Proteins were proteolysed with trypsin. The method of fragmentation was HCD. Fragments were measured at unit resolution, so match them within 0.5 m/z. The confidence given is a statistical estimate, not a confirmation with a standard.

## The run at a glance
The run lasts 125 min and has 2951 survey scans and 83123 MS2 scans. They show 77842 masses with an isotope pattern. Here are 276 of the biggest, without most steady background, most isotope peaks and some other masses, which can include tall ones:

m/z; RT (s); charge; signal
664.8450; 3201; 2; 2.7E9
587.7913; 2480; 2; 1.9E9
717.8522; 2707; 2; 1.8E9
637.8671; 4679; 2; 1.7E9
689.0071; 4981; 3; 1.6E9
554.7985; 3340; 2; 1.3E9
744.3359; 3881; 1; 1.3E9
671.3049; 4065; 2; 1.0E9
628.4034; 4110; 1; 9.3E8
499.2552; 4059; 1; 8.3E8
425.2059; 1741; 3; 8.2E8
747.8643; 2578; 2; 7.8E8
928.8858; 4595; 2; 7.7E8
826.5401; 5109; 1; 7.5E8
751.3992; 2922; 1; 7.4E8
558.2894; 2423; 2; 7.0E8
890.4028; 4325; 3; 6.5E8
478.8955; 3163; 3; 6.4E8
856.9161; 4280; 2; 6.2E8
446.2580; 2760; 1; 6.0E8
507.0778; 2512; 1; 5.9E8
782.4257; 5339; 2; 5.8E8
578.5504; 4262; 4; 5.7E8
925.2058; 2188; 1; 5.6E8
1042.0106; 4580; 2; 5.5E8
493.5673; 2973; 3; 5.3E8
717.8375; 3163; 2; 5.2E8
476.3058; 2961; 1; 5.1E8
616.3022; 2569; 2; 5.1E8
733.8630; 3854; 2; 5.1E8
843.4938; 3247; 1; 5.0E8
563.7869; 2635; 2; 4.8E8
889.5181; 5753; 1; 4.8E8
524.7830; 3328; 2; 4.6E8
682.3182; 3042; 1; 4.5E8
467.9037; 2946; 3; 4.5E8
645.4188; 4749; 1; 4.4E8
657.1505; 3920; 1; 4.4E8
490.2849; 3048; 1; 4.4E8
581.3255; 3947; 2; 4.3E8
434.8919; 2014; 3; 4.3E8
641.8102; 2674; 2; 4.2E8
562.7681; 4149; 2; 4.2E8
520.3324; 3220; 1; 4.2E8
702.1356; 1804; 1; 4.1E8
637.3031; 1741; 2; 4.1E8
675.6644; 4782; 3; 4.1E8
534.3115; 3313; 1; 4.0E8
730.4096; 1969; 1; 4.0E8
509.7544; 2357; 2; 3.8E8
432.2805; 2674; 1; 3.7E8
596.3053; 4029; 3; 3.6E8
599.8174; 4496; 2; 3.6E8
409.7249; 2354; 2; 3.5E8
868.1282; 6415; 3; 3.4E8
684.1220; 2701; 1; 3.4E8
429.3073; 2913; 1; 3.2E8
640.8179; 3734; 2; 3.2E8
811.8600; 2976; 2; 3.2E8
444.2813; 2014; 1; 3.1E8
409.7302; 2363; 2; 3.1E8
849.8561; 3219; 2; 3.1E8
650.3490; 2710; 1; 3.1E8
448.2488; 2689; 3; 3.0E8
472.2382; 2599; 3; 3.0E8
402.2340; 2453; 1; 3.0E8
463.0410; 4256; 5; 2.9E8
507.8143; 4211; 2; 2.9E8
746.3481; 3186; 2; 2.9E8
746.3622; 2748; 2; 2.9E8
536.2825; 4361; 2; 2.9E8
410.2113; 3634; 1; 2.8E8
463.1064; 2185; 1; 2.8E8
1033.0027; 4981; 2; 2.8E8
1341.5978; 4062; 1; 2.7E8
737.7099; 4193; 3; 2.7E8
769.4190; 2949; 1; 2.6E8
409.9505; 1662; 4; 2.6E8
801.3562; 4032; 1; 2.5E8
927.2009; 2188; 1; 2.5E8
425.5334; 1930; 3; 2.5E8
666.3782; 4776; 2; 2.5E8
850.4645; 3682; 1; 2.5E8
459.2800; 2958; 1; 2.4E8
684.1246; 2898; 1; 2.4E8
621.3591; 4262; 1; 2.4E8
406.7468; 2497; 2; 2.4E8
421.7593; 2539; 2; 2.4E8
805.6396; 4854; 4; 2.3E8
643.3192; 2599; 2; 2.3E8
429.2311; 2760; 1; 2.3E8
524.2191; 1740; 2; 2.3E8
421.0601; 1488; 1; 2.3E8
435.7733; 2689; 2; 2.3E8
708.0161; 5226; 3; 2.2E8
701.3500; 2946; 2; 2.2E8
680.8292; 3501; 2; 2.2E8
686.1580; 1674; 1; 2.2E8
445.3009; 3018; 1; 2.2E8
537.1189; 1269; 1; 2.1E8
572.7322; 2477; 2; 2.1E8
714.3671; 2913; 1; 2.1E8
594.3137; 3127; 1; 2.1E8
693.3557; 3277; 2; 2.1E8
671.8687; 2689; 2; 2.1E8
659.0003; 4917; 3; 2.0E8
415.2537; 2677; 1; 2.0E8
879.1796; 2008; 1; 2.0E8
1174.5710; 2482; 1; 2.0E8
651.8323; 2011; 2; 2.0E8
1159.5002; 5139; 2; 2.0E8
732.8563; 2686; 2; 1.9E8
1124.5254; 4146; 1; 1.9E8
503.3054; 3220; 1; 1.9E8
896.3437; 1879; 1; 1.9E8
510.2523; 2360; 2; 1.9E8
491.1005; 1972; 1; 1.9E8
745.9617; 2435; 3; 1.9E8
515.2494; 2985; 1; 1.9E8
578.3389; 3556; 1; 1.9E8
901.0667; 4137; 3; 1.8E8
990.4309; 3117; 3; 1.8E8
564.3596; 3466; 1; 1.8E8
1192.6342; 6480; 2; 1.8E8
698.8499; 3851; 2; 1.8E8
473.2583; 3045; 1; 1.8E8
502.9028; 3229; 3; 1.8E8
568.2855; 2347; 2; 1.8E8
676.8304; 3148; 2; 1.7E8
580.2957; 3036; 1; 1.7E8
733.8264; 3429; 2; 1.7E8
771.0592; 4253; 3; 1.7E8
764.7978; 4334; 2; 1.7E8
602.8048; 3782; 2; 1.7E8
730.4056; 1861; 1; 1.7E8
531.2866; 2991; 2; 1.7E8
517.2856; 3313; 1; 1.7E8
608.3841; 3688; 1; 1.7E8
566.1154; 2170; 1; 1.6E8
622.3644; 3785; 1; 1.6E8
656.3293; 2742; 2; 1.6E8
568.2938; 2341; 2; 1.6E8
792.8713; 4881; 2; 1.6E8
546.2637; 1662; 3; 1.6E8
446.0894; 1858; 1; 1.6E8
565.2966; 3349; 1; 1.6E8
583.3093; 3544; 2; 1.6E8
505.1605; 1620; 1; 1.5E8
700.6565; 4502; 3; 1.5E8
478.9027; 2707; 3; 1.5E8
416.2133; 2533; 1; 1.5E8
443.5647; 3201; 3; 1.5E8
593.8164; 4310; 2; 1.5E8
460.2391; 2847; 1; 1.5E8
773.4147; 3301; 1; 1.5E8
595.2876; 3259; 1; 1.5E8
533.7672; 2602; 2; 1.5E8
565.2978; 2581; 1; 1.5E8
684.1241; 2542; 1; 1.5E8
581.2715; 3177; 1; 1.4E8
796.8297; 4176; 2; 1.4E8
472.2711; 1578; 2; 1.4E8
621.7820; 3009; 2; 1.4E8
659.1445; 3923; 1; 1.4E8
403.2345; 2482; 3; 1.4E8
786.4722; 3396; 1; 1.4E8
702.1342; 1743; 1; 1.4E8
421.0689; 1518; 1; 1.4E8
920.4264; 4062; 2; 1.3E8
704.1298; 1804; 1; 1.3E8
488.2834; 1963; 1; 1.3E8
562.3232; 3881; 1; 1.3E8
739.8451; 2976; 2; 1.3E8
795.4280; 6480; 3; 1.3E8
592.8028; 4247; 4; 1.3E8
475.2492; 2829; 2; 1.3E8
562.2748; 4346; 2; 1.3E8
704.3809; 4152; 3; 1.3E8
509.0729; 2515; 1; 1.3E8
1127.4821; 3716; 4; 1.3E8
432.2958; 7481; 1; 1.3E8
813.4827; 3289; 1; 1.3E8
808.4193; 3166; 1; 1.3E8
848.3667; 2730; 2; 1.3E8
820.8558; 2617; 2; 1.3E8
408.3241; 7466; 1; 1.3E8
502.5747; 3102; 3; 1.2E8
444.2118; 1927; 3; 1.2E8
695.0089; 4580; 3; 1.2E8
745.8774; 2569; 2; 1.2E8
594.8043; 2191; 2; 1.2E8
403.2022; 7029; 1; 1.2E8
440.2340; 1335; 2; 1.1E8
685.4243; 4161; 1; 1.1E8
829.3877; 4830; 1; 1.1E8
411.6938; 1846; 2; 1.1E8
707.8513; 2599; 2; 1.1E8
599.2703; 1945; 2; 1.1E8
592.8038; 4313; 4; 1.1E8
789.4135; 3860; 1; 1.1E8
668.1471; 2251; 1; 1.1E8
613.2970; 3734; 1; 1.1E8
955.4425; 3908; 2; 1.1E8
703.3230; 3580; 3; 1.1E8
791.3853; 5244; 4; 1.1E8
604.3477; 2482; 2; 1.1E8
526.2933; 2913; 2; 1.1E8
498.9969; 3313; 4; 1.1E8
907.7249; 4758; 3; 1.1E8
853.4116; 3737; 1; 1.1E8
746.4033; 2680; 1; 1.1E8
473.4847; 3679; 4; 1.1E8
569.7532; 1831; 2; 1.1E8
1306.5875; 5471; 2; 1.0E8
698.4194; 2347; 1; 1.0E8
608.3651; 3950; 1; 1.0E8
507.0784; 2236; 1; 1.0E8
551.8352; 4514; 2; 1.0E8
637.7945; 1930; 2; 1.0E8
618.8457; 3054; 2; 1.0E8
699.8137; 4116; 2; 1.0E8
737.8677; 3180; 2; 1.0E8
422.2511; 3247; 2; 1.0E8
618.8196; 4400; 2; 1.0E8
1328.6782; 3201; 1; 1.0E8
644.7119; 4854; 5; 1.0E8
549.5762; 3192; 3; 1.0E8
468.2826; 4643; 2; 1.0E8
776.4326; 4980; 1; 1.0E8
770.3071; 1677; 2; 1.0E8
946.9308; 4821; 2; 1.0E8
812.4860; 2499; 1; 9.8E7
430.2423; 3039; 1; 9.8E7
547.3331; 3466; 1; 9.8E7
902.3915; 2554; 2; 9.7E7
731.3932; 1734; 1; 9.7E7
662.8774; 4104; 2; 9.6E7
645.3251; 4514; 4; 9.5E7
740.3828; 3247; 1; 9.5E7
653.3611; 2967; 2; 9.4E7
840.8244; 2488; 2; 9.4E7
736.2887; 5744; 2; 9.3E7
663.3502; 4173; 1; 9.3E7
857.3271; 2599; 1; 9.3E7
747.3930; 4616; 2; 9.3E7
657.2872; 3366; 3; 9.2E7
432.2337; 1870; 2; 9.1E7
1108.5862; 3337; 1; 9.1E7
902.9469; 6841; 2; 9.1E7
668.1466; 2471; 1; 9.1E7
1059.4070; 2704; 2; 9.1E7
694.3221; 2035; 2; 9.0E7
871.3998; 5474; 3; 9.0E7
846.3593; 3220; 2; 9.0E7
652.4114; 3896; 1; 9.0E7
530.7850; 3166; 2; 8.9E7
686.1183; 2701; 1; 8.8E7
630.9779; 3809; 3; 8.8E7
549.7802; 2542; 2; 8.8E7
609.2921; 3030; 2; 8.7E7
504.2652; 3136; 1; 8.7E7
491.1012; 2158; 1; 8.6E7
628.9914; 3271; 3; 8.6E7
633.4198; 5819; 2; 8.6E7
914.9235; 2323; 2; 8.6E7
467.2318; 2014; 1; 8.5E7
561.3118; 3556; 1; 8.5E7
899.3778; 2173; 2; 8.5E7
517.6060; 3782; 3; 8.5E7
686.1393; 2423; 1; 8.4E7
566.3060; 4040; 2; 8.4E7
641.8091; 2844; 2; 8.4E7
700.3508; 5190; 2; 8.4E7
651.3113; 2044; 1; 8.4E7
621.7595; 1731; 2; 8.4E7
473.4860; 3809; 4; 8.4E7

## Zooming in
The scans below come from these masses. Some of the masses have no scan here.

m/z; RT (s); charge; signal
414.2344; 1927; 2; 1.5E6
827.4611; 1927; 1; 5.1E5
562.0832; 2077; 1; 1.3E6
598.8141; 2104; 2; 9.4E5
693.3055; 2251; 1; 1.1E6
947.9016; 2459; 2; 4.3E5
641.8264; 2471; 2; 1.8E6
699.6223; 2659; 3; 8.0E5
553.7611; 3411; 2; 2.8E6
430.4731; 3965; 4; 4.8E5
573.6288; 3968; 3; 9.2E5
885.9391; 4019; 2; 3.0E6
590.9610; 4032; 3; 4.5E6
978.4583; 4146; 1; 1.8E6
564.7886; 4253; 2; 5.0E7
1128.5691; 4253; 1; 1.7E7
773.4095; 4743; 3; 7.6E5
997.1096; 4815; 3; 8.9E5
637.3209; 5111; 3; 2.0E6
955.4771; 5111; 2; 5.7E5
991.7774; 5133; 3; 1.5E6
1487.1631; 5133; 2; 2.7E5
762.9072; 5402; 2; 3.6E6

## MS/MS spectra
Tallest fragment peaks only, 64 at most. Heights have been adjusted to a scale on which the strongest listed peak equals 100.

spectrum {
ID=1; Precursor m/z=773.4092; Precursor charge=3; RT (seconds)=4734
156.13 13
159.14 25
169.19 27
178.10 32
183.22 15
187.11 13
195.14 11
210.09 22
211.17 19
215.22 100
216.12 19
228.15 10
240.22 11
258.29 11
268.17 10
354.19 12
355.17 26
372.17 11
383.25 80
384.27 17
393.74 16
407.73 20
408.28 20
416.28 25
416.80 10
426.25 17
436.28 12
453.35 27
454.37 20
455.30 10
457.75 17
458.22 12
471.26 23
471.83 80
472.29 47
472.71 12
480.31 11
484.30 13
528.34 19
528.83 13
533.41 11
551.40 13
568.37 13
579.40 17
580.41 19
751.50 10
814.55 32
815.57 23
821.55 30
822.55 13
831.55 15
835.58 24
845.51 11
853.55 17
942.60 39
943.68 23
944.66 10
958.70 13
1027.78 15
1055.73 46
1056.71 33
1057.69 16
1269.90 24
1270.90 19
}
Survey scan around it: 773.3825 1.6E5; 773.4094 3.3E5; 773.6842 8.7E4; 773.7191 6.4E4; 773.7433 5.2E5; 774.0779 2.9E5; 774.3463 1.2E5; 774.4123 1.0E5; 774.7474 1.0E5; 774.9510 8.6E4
Candidates:
1) QQDVPLGDPVPPSQLGPHQLPV | 0.85
Assignments: 215.22 y2, 240.22 b2-NH3, 354.19 b3-H2O, 355.17 b3-NH3, 372.17 b3, 453.35 b4-H2O, 471.26 b4, 551.40 b5-NH3, 568.37 b5, 853.55 b8, 1269.90 y12, 1270.90 y12 M+1

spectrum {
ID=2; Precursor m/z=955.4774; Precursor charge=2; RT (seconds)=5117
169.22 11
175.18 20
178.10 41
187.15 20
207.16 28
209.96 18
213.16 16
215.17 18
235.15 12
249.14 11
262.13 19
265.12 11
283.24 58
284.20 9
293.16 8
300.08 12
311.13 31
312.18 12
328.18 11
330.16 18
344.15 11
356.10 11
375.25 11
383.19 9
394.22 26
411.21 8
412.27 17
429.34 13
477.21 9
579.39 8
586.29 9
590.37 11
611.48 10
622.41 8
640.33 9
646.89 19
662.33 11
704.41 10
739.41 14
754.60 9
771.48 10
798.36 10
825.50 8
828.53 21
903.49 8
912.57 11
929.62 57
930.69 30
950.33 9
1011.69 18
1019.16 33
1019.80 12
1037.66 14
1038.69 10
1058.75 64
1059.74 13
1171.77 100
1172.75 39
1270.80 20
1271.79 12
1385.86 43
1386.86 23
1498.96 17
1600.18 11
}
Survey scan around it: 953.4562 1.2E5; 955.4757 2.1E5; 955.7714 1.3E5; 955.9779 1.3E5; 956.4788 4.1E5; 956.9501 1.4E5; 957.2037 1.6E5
Candidates:
1) YFTLDVLETGC(+57.02)HVLSR | 0.99
Assignments: 175.18 y1, 283.24 a2, 311.13 b2, 375.25 y3, 394.22 b3-H2O, 412.27 b3, 611.48 y5, 622.41 b5-H2O, 640.33 b5, 739.41 b6, 771.48 y6, 828.53 y7, 912.57 y8-NH3, 929.62 y8, 930.69 y8 M+1, 1058.75 y9, 1059.74 y9 M+1, 1171.77 y10, 1172.75 y10 M+1, 1270.80 y11, 1271.79 y11 M+1, 1385.86 y12, 1386.86 y12 M+1, 1498.96 y13

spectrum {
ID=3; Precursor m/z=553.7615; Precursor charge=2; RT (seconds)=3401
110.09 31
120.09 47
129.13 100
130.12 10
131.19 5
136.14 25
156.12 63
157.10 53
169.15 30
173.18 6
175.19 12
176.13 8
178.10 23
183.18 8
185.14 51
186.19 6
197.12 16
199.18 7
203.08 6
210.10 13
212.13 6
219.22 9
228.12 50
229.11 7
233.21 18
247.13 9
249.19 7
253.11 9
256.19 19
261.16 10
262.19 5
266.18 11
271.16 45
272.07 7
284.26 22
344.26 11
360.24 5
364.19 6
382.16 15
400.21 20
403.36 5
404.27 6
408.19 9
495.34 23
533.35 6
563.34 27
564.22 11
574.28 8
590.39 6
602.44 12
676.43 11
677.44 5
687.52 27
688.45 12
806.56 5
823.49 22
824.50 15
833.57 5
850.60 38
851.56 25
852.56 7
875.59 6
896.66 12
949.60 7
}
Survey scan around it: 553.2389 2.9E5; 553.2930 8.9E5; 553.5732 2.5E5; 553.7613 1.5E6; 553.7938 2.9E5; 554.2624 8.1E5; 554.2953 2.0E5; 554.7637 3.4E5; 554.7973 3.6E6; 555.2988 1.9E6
Candidates:
1) SPVFLYEDH | 0.99
Assignments: 110.09 imm(H), 120.09 imm(F), 136.14 imm(Y), 156.12 y1, 185.14 b2, 253.11 y2-H2O, 256.19 a3, 266.18 b3-H2O, 271.16 y2, 284.26 b3, 382.16 y3-H2O, 400.21 y3, 563.34 y4, 564.22 y4 M+1, 676.43 y5, 677.44 y5 M+1, 823.49 y6, 824.50 y6 M+1

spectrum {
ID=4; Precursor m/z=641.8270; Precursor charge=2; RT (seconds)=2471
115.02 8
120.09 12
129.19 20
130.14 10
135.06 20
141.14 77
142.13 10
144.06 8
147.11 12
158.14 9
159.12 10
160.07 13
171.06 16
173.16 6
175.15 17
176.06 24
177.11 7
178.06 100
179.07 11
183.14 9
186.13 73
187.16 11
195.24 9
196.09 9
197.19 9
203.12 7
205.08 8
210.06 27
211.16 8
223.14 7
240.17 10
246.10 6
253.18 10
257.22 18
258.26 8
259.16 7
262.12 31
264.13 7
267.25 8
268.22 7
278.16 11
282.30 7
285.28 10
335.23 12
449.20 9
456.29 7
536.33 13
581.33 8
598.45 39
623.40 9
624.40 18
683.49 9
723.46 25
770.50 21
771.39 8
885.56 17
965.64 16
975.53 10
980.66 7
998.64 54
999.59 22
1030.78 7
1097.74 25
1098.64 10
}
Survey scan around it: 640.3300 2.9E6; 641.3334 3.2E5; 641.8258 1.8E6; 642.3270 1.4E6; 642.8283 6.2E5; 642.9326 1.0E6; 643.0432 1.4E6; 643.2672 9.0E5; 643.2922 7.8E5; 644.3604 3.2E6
Candidates:
1) (+57.02)-KVLDSFSNGMK | 0.75
2) K(+57.02)VLDSFSNGMK | 0.10
Positional isomers that this scan does not fully resolve.
Assignments, assuming the first: 120.09 imm(F), 129.19 y1-H2O, 147.11 y1, 158.14 a1, 186.13 b1, 257.22 a2, 267.25 b2-H2O, 278.16 y2, 285.28 b2, 335.23 y3, 449.20 y4, 536.33 y5, 683.49 y6, 770.50 y7, 771.39 y7 M+1, 885.56 y8, 980.66 y9-H2O, 998.64 y9, 999.59 y9 M+1, 1097.74 y10, 1098.64 y10 M+1

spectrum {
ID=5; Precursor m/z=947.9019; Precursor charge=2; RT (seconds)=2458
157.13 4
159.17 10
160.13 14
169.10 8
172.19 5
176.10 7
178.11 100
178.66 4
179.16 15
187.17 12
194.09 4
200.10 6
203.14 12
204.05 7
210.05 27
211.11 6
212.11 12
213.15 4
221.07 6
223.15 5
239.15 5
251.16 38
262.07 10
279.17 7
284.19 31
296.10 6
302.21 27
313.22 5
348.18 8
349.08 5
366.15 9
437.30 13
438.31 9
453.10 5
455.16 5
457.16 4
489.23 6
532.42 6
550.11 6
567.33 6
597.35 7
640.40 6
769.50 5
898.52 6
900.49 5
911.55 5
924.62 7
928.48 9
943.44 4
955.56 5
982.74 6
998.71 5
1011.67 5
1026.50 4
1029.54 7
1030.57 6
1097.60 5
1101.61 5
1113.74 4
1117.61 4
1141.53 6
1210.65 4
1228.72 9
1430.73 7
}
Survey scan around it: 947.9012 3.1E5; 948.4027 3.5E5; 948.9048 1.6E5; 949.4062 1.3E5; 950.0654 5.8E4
Candidates:
1) VSDYSDDDTQEHTAQAL | 0.99
Assignments: 159.17 a2, 169.10 b2-H2O, 187.17 b2, 203.14 y2, 284.19 b3-H2O, 302.21 b3, 313.22 y3-H2O, 437.30 a4, 640.40 y6, 769.50 y7, 898.52 y16++, 1113.74 y10, 1210.65 y11-H2O, 1228.72 y11, 1430.73 y13

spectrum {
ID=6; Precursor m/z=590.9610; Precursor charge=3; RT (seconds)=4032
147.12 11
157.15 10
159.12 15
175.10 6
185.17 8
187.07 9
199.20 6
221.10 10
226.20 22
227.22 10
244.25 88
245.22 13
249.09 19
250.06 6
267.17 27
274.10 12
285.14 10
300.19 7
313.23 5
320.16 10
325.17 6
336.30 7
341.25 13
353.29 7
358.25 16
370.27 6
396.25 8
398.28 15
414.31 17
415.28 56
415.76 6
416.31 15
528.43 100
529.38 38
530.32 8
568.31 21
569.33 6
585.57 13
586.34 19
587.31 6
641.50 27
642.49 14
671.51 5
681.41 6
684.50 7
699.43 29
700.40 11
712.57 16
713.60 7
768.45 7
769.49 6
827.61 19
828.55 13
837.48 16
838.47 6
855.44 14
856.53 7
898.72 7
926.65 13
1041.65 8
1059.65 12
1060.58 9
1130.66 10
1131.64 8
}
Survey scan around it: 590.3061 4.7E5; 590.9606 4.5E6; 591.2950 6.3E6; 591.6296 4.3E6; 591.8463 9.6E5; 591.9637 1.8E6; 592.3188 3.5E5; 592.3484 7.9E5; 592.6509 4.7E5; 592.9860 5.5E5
Candidates:
1) EHFGDLSSADAILGNPK | 0.99
Assignments: 147.12 y1, 226.20 y2-H2O, 244.25 y2, 267.17 b2, 341.25 y3-NH3, 358.25 y3, 396.25 b3-H2O, 398.28 y4-NH3, 414.31 b3 or y8++, 415.28 y4, 528.43 y5, 529.38 y5 M+1, 568.31 b5-H2O, 569.33 b5-H2O M+1, 586.34 b5, 587.31 b5 M+1, 641.50 y6, 642.49 y6 M+1, 681.41 b6-H2O, 699.43 b6, 700.40 b6 M+1, 712.57 y7, 713.60 y7 M+1, 768.45 b7-H2O, 827.61 y8, 828.55 y8 M+1, 855.44 b8-H2O, 856.53 b8-H2O M+1, 898.72 y9, 1059.65 b10, 1060.58 b10 M+1, 1130.66 b11, 1131.64 b11 M+1

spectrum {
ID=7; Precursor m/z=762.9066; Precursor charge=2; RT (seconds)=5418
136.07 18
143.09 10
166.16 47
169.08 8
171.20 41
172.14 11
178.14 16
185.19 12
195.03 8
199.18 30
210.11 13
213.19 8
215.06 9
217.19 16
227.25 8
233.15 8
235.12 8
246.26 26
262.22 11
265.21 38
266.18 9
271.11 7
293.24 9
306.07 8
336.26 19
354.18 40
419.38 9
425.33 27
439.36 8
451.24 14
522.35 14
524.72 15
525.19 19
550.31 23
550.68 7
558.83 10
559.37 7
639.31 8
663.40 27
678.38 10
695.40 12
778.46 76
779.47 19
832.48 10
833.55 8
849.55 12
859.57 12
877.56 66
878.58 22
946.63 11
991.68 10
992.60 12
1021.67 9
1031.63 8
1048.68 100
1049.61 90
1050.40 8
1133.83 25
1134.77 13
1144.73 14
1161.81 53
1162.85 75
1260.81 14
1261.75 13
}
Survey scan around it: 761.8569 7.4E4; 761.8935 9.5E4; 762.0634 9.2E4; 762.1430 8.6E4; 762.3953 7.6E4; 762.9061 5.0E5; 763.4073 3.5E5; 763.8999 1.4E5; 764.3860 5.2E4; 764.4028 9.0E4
Candidates:
1) SEHPVIDVNGIVVF | 0.99
Assignments: 166.16 y1, 199.18 b2-H2O, 217.19 b2, 265.21 y2, 336.26 b3-H2O, 354.18 b3, 439.36 b8++, 451.24 b4, 522.35 a5, 550.31 b5, 663.40 b6, 778.46 b7, 779.47 b7 M+1, 849.55 a8, 859.57 b8-H2O, 877.56 b8, 878.58 b8 M+1, 991.68 b9, 1031.63 b10-NH3, 1048.68 b10, 1144.73 b11-NH3, 1161.81 b11, 1260.81 b12, 1261.75 b12 M+1

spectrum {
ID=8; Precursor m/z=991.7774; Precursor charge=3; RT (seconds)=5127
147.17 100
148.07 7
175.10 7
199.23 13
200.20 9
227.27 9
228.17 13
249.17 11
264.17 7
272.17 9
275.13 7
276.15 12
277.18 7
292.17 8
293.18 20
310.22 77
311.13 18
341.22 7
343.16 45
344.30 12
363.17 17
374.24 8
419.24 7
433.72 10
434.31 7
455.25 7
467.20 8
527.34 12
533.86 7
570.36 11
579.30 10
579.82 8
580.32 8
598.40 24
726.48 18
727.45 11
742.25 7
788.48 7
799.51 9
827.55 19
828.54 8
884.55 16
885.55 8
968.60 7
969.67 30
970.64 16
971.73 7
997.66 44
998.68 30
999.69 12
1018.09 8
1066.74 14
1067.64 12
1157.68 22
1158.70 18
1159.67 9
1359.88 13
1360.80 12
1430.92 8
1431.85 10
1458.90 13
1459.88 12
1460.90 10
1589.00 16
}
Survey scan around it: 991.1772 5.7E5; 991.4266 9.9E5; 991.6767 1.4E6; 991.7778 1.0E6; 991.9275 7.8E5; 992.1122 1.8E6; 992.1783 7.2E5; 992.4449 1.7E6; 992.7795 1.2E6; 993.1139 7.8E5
Candidates:
1) RADPSAQTGIC(+57.02)MAVEGDNC(+57.02)VFDGVIYQ | 0.99
Assignments: 147.17 y1, 228.17 b2, 264.17 b5++, 292.17 y2-H2O, 293.18 y2-NH3, 310.22 y2, 343.16 b3, 527.34 b5, 570.36 a6 or b11-H2O++, 579.30 y5 or b11++, 598.40 b6, 726.48 b7, 727.45 b7 M+1, 799.51 a8, 827.55 b8, 828.54 b8 M+1, 884.55 b9, 885.55 b9 M+1, 969.67 a10, 997.66 b10, 998.68 b10 M+1, 1157.68 b11, 1158.70 b11 M+1, 1359.88 b13, 1360.80 b13 M+1, 1458.90 b14, 1459.88 b14 M+1

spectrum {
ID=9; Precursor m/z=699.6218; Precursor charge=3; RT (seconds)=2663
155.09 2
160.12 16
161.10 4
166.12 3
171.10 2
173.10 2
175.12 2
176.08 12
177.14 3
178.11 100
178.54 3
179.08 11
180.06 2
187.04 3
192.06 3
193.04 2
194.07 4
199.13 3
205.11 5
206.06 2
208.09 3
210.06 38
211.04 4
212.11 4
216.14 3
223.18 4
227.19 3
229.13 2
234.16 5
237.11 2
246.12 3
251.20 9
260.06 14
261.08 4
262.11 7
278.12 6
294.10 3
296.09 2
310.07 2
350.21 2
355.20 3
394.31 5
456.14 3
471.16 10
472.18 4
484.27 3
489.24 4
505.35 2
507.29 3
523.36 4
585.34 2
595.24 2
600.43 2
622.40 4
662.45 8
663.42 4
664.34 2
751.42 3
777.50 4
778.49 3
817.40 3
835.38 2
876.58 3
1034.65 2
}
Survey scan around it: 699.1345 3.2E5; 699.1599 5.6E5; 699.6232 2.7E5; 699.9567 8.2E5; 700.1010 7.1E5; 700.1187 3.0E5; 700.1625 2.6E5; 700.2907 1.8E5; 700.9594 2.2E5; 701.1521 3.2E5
Candidates:
1) GC(+57.02)HETYSLDGPEEVEC(+57.02)SK | 0.99
Assignments: 178.11 b3++, 234.16 y2, 355.20 b3, 394.31 y3, 484.27 b4, 505.35 y4-H2O, 523.36 y4, 585.34 b5, 622.40 y5, 751.42 y6, 817.40 b7-H2O, 835.38 b7, 1034.65 y9

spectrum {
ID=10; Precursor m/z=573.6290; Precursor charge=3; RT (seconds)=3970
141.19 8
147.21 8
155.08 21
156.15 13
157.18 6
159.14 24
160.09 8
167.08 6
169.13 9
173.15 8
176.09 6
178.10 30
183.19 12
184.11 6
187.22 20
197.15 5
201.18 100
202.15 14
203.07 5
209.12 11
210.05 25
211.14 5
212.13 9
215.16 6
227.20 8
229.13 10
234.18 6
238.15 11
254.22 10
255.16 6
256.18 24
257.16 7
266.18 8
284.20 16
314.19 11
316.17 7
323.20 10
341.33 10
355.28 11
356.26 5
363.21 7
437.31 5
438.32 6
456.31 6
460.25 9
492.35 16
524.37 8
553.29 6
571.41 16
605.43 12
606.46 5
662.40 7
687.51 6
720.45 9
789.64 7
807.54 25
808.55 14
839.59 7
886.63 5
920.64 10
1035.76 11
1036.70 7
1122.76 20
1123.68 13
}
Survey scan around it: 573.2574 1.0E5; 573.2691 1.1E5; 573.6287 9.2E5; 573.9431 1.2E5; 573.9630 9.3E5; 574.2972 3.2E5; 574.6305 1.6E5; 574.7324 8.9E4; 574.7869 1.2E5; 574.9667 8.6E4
Candidates:
1) DLPGTLSDLSDLHAHK | 0.99
Assignments: 147.21 y1, 178.10 y3++, 201.18 a2, 229.13 b2, 266.18 y2-H2O, 284.20 y2, 355.28 y3, 492.35 y4, 605.43 y5, 606.46 y5 M+1, 720.45 y6, 807.54 y7, 808.55 y7 M+1, 920.64 y8, 1035.76 y9, 1036.70 y9 M+1, 1122.76 y10, 1123.68 y10 M+1

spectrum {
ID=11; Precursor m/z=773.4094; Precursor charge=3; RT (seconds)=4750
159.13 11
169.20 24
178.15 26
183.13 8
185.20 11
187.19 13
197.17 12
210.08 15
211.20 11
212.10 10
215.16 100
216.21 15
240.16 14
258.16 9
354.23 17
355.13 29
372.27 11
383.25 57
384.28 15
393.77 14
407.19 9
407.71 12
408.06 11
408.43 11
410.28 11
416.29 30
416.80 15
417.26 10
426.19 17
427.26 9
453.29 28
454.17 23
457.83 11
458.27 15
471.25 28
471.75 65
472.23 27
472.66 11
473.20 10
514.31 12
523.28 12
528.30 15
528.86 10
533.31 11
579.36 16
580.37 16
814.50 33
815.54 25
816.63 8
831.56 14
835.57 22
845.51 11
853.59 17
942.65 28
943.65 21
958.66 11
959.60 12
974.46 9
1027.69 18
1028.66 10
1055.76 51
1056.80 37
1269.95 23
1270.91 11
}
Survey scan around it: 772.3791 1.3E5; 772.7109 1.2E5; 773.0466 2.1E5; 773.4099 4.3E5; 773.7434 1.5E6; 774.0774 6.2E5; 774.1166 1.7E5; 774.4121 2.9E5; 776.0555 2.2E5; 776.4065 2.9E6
The same precursor as scan 1 and at about the same time. Recurring here: that scan's b3, b4, b8, y2 and y12.
Candidates:
1) QQDVPLGDPVPPSQLGPHQLPV | 0.60
Assignments: 197.17 y2-H2O, 215.16 y2, 240.16 b2-NH3, 354.23 b3-H2O, 355.13 b3-NH3, 372.27 b3, 453.29 b4-H2O, 471.25 b4, 814.50 b16++, 835.57 b8-H2O, 853.59 b8, 974.46 y19++, 1269.95 y12, 1270.91 y12 M+1

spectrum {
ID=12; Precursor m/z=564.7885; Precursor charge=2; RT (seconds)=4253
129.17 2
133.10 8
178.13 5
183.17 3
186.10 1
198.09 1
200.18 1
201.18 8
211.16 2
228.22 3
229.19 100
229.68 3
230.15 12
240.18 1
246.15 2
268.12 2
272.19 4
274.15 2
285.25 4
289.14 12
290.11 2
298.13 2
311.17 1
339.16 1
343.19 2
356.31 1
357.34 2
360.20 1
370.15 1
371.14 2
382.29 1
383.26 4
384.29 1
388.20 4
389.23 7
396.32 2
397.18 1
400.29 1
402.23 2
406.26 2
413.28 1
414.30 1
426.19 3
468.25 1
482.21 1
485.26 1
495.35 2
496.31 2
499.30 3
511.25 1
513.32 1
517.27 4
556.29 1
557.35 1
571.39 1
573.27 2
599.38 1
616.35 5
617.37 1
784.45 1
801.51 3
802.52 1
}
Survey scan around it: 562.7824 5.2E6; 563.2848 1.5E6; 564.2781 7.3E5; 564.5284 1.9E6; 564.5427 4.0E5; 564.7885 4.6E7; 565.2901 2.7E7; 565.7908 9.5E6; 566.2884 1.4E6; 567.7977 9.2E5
Candidates:
1) DLC(+57.02)QVQGVPL | 0.98
Assignments: 201.18 a2, 229.19 y2 or b2, 389.23 b3, 499.30 b4-H2O, 517.27 b4, 616.35 b5, 617.37 b5 M+1, 801.51 b7, 802.52 b7 M+1

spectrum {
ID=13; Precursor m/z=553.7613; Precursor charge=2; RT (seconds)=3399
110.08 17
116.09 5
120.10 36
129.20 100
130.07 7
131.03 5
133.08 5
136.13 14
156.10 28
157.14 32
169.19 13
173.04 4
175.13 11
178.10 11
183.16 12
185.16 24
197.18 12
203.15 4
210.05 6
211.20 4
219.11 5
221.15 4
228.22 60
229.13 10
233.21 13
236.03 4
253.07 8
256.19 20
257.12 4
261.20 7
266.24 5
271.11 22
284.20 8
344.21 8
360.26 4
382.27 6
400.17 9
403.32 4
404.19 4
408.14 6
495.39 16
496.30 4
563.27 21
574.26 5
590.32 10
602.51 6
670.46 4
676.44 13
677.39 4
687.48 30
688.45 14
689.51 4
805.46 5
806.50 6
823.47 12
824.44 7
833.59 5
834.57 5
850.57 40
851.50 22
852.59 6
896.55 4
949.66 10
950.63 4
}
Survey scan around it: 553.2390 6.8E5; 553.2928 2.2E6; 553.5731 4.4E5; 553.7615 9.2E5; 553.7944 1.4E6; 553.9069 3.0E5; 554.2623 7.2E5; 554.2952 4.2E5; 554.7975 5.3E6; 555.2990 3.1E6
Same precursor as scan 3 and at about the same time. The peaks in common include scan 3's b2, b3, y1, y2, y3, y4, y5 and y6.
Candidates:
1) SPVFLYEDH | 0.99
Assignments: 110.08 imm(H), 120.10 imm(F), 136.13 imm(Y), 156.10 y1, 157.14 a2, 185.16 b2, 253.07 y2-H2O, 256.19 a3, 266.24 b3-H2O, 271.11 y2, 284.20 b3, 382.27 y3-H2O, 400.17 y3, 563.27 y4, 676.44 y5, 677.39 y5 M+1, 805.46 y6-H2O, 823.47 y6, 824.44 y6 M+1

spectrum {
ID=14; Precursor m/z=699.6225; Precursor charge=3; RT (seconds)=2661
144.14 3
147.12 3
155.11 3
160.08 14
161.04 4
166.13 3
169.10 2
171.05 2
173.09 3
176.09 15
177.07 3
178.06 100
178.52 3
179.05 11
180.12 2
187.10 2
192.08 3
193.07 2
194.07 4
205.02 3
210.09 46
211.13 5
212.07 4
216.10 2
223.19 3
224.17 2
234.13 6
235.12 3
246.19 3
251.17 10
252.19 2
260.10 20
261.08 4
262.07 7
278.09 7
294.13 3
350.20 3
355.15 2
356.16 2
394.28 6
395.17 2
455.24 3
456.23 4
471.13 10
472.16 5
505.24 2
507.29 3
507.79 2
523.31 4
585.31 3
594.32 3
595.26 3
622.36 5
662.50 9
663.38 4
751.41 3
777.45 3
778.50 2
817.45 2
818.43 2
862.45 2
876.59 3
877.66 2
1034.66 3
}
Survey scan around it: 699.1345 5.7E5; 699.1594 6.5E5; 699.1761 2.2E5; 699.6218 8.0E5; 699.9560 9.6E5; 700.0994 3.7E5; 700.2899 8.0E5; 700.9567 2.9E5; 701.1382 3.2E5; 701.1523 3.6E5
Same precursor as scan 9 and at about the same time. Recurring here: scan 9's b3++, b5, y2, y3, y4, y5, y6 and y9.
Candidates:
1) GC(+57.02)HETYSLDGPEEVEC(+57.02)SK | 0.99
Assignments: 147.12 y1, 178.06 b3++, 234.13 y2, 355.15 b3, 394.28 y3, 505.24 y4-H2O, 523.31 y4, 585.31 b5, 622.36 y5, 751.41 y6, 862.45 y7-H2O, 1034.66 y9

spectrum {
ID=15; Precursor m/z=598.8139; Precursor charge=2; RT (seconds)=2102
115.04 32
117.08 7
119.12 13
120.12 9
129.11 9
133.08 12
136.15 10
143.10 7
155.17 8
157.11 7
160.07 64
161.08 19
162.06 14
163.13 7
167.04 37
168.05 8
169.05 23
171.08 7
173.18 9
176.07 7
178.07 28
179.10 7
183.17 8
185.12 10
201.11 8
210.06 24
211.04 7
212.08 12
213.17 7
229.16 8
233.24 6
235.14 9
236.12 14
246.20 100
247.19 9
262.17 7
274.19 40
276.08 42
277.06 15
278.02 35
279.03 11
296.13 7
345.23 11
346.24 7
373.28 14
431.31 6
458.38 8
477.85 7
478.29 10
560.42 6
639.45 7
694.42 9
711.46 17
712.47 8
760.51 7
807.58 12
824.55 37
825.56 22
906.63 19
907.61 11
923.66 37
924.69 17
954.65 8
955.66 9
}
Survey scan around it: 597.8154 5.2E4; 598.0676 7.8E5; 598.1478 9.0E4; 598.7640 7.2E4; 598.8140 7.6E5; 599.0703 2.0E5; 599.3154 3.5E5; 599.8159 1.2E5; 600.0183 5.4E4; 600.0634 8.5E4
Candidates:
1) C(+57.02)LVLSTRPHN | 0.75
Assignments: 115.04 y1-H2O, 133.08 y1 or a1, 246.20 a2, 274.19 b2, 345.23 a3, 373.28 b3, 458.38 a4, 694.42 y6-NH3, 711.46 y6, 712.47 y6 M+1, 824.55 y7, 825.56 y7 M+1, 923.66 y8, 924.69 y8 M+1

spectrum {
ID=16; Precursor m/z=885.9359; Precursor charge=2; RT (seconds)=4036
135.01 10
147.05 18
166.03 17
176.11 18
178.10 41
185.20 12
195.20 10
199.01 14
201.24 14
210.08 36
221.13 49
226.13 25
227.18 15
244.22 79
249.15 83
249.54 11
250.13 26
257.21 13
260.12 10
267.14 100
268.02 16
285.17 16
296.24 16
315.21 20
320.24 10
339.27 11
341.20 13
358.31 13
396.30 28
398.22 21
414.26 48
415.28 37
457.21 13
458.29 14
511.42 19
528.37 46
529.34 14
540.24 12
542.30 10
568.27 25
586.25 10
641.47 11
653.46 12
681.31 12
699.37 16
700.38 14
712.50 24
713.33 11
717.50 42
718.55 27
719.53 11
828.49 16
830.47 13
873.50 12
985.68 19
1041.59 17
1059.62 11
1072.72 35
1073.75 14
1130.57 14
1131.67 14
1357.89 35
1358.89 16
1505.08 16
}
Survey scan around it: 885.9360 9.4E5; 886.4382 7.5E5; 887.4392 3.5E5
Same neutral mass as scan 6, at another charge and at about the same time. Recurring here: scan 6's b10, b11, y1, y2, y3, y5, y6 and y7.
Candidates:
1) EHFGDLSSADAILGNPK | 0.99
Assignments: 147.05 y1, 226.13 y2-H2O, 244.22 y2, 249.15 b2-H2O, 267.14 b2, 341.20 y3-NH3, 358.31 y3, 396.30 b3-H2O, 398.22 y4-NH3, 414.26 b3, 511.42 y5-NH3, 528.37 y5, 529.34 y5 M+1, 568.27 b5-H2O, 586.25 b5, 641.47 y6, 681.31 b6-H2O, 699.37 b6, 712.50 y7, 713.33 y7 M+1, 873.50 b8, 985.68 y10, 1059.62 b10, 1072.72 y11, 1073.75 y11 M+1, 1130.57 b11, 1357.89 y14, 1358.89 y14 M+1

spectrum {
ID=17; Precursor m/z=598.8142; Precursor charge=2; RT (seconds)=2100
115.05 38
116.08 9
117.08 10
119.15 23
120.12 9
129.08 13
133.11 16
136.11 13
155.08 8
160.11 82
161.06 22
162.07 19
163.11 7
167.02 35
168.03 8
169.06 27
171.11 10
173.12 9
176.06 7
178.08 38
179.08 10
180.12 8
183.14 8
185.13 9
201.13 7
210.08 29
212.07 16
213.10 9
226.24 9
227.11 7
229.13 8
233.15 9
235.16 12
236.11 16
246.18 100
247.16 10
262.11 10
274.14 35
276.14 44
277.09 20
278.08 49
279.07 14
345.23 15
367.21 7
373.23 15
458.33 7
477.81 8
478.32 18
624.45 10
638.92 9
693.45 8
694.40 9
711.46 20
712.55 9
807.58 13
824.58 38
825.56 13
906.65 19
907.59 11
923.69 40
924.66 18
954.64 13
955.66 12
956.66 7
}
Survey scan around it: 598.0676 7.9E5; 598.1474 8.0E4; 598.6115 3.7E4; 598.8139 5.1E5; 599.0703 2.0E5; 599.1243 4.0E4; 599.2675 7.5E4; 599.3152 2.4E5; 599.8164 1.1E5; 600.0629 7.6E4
Candidates:
1) C(+57.02)LVLSTRPHN | 0.99
Assignments: 115.05 y1-H2O, 133.11 y1 or a1, 246.18 a2, 274.14 b2, 345.23 a3, 367.21 y3, 373.23 b3, 458.33 a4, 624.45 y5, 693.45 y6-H2O, 694.40 y6-NH3, 711.46 y6, 712.55 y6 M+1, 824.58 y7, 825.56 y7 M+1, 923.69 y8, 924.66 y8 M+1

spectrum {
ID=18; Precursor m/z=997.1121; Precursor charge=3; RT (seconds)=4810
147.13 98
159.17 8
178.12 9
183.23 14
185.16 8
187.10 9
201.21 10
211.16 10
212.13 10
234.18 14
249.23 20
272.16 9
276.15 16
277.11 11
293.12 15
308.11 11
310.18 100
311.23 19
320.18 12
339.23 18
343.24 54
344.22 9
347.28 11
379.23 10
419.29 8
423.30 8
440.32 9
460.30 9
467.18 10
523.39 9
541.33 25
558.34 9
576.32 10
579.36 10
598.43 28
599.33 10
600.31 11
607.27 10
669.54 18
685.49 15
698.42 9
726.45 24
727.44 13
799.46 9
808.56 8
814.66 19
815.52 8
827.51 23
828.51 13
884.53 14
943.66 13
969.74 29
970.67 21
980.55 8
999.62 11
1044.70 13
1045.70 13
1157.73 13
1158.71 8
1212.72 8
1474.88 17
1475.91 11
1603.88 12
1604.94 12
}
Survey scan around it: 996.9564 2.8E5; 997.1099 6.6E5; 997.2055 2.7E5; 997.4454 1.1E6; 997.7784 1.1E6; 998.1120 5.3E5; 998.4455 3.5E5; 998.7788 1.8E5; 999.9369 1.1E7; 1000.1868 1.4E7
Against scan 8, this peptide measures about 16.00 Da heavier. The peaks in common include that scan's b3, b6, b7, b8, b9, b11, y1 and y2. Shifted by that mass: that scan's b14 to 1474.88.
Candidates:
1) RADPSAQTGIC(+57.02)M(+15.99)AVEGDNC(+57.02)VFDGVIYQ | 0.99
Assignments: 147.13 y1, 310.18 y2, 343.24 b3, 423.30 y3, 440.32 b4, 579.36 y5 or b11++, 598.43 b6, 599.33 b6 M+1, 698.42 a7, 726.45 b7, 727.44 b7 M+1, 799.46 a8, 827.51 b8, 828.51 b8 M+1, 884.53 b9, 980.55 b10-NH3, 1157.73 b11, 1158.71 b11 M+1, 1474.88 b14, 1475.91 b14 M+1, 1603.88 b15, 1604.94 b15 M+1

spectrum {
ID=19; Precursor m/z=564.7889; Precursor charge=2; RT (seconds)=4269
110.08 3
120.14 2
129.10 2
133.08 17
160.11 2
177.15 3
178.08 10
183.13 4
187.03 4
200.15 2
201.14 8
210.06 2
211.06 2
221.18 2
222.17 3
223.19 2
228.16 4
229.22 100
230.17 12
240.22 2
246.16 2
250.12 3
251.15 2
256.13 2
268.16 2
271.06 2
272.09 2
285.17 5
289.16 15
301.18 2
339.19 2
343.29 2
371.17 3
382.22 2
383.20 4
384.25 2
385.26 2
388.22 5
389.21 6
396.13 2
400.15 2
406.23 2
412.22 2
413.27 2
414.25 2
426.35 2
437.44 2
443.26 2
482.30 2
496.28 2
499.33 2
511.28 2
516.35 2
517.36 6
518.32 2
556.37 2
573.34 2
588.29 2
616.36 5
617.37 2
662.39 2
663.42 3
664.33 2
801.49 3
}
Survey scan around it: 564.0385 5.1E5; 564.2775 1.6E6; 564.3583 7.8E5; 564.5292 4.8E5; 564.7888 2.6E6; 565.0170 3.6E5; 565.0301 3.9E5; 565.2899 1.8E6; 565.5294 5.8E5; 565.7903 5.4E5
Same precursor as scan 12 and at about the same time. Recurring here: that scan's b3, b4, b5 and b7.
Candidates:
1) DLC(+57.02)QVQGVPL | 0.99
Assignments: 201.14 a2, 229.22 y2 or b2, 371.17 b3-H2O, 389.21 b3, 496.28 y5-NH3, 499.33 b4-H2O, 517.36 b4, 518.32 b4 M+1, 616.36 b5, 617.37 b5 M+1, 801.49 b7

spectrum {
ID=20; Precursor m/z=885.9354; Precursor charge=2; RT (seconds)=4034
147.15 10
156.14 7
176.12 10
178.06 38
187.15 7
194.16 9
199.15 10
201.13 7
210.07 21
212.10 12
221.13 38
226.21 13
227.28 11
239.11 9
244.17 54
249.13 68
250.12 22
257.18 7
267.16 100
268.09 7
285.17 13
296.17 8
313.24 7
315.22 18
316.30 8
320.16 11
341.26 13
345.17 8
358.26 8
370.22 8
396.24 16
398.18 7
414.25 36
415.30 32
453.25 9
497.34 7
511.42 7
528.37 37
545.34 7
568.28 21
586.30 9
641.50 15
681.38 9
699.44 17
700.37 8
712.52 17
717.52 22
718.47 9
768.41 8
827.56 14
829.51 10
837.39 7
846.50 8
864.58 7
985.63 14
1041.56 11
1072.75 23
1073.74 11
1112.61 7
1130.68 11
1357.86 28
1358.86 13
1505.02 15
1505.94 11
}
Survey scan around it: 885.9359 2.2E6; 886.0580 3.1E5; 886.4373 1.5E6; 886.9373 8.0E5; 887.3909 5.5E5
The same precursor as scan 16 and at about the same time. Recurring here: scan 16's y2, y3, y5, y6, y7, y10, y11 and y14.
Candidates:
1) EHFGDLSSADAILGNPK | 0.99
Assignments: 147.15 y1, 226.21 y2-H2O, 239.11 a2, 244.17 y2, 249.13 b2-H2O, 267.16 b2, 341.26 y3-NH3, 358.26 y3, 396.24 b3-H2O, 398.18 y4-NH3, 414.25 b3, 453.25 b4-H2O, 511.42 y5-NH3, 528.37 y5, 568.28 b5-H2O, 586.30 b5, 641.50 y6, 681.38 b6-H2O, 699.44 b6, 700.37 b6 M+1, 712.52 y7, 768.41 b7-H2O, 827.56 y8, 985.63 y10, 1041.56 b10-H2O, 1072.75 y11, 1073.74 y11 M+1, 1112.61 b11-H2O, 1130.68 b11, 1357.86 y14, 1358.86 y14 M+1

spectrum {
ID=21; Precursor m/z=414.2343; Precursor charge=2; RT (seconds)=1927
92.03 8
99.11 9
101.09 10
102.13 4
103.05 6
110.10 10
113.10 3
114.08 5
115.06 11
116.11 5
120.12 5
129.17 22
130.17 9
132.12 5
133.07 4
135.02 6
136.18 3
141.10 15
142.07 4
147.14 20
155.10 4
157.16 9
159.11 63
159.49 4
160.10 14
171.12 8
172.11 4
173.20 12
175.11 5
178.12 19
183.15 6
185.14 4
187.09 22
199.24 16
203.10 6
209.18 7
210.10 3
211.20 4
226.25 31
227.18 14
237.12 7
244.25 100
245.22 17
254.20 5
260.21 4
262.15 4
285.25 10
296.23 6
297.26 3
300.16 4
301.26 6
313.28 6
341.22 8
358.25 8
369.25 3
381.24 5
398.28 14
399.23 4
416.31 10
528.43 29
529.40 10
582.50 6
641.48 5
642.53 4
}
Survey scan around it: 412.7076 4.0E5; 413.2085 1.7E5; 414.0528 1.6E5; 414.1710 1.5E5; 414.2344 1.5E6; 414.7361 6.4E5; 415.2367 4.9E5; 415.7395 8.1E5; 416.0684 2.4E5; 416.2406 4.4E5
Compared with scan 20, this peptide measures about 943.40 Da lighter. The peaks in common include that scan's y1, y2, y3, y5 and y6. Shifted by that mass: scan 20's b11 to 187.09 (b2 here).
Candidates:
1) DAILGNPK | 0.99
Assignments: 129.17 y1-H2O, 147.14 y1, 159.11 a2, 187.09 b2, 226.25 y2-H2O, 244.25 y2, 300.16 b3, 341.22 y3-NH3, 358.25 y3, 398.28 y4-NH3, 399.23 y4-NH3 M+1, 528.43 y5, 529.40 y5 M+1, 641.48 y6

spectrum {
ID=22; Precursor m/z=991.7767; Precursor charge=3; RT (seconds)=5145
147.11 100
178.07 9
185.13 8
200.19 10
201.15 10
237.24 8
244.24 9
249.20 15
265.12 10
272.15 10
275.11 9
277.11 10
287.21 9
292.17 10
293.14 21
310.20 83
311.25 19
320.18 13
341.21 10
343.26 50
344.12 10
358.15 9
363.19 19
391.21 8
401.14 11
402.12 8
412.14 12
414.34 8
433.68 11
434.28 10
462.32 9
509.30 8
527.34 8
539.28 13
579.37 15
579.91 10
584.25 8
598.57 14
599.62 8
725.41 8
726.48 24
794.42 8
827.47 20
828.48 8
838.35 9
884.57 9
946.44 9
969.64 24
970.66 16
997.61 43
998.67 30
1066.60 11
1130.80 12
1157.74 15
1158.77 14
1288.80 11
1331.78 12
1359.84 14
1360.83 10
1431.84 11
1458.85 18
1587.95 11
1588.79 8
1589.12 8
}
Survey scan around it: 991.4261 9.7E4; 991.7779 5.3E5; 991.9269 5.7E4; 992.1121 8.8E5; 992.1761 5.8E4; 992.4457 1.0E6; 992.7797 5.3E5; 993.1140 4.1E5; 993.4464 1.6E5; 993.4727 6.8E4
Same precursor as scan 8 and at about the same time. The peaks in common include that scan's b8, b9, b10, b11, b13, b14, y1 and y2.
Candidates:
1) RADPSAQTGIC(+57.02)MAVEGDNC(+57.02)VFDGVIYQ | 0.99
Assignments: 147.11 y1, 200.19 a2, 292.17 y2-H2O, 293.14 y2-NH3, 310.20 y2, 343.26 b3, 414.34 b8++, 509.30 b5-H2O, 527.34 b5, 579.37 y5, 726.48 b7, 794.42 b15++, 827.47 b8, 828.48 b8 M+1, 884.57 b9, 969.64 a10, 997.61 b10, 998.67 b10 M+1, 1157.74 b11, 1288.80 b12, 1359.84 b13, 1360.83 b13 M+1, 1458.85 b14, 1587.95 b15, 1588.79 b15 M+1

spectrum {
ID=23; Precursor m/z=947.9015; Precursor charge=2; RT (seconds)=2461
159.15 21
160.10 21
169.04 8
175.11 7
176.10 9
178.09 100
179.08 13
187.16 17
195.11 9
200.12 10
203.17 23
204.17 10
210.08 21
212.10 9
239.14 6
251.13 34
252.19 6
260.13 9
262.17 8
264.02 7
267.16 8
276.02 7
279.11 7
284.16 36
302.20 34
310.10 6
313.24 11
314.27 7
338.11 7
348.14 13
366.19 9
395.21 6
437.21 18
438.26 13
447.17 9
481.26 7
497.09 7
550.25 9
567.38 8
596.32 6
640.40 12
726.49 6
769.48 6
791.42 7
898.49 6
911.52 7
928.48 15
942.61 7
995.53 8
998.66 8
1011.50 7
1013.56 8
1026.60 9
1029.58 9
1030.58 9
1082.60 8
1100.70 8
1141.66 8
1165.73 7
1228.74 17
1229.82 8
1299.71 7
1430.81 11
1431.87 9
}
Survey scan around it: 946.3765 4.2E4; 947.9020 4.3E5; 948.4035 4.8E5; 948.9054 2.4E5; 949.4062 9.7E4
Same precursor as scan 5 and at about the same time. Recurring here: scan 5's b2, b3, y2, y6, y7, y11, y13 and y16++.
Candidates:
1) VSDYSDDDTQEHTAQAL | 0.99
Assignments: 159.15 a2, 169.04 b2-H2O, 187.16 b2, 203.17 y2, 284.16 b3-H2O, 302.20 b3, 313.24 y3-H2O, 437.21 a4, 447.17 b4-H2O, 640.40 y6, 769.48 y7, 898.49 y16++, 998.66 y9, 1228.74 y11, 1229.82 y11 M+1, 1430.81 y13, 1431.87 y13 M+1

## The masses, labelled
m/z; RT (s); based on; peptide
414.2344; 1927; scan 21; DAILGNPK
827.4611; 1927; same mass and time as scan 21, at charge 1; DAILGNPK
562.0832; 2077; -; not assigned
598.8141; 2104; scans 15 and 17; C(+57.02)LVLSTRPHN
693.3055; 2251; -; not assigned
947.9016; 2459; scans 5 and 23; VSDYSDDDTQEHTAQAL
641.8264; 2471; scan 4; (+57.02)-KVLDSFSNGMK (site uncertain)
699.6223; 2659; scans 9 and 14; GC(+57.02)HETYSLDGPEEVEC(+57.02)SK
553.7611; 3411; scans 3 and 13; SPVFLYEDH
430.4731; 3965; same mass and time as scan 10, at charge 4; DLPGTLSDLSDLHAHK
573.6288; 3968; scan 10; DLPGTLSDLSDLHAHK
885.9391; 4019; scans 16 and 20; EHFGDLSSADAILGNPK
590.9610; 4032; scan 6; EHFGDLSSADAILGNPK
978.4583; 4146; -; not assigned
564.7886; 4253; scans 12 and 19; DLC(+57.02)QVQGVPL
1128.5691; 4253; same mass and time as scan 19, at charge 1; DLC(+57.02)QVQGVPL
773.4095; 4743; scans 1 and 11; QQDVPLGDPVPPSQLGPHQLPV
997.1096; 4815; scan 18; RADPSAQTGIC(+57.02)M(+15.99)AVEGDNC(+57.02)VFDGVIYQ
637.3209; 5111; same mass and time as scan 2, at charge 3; YFTLDVLETGC(+57.02)HVLSR
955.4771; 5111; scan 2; YFTLDVLETGC(+57.02)HVLSR
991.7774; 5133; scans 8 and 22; RADPSAQTGIC(+57.02)MAVEGDNC(+57.02)VFDGVIYQ
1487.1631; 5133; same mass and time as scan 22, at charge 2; RADPSAQTGIC(+57.02)MAVEGDNC(+57.02)VFDGVIYQ
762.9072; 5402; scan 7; SEHPVIDVNGIVVF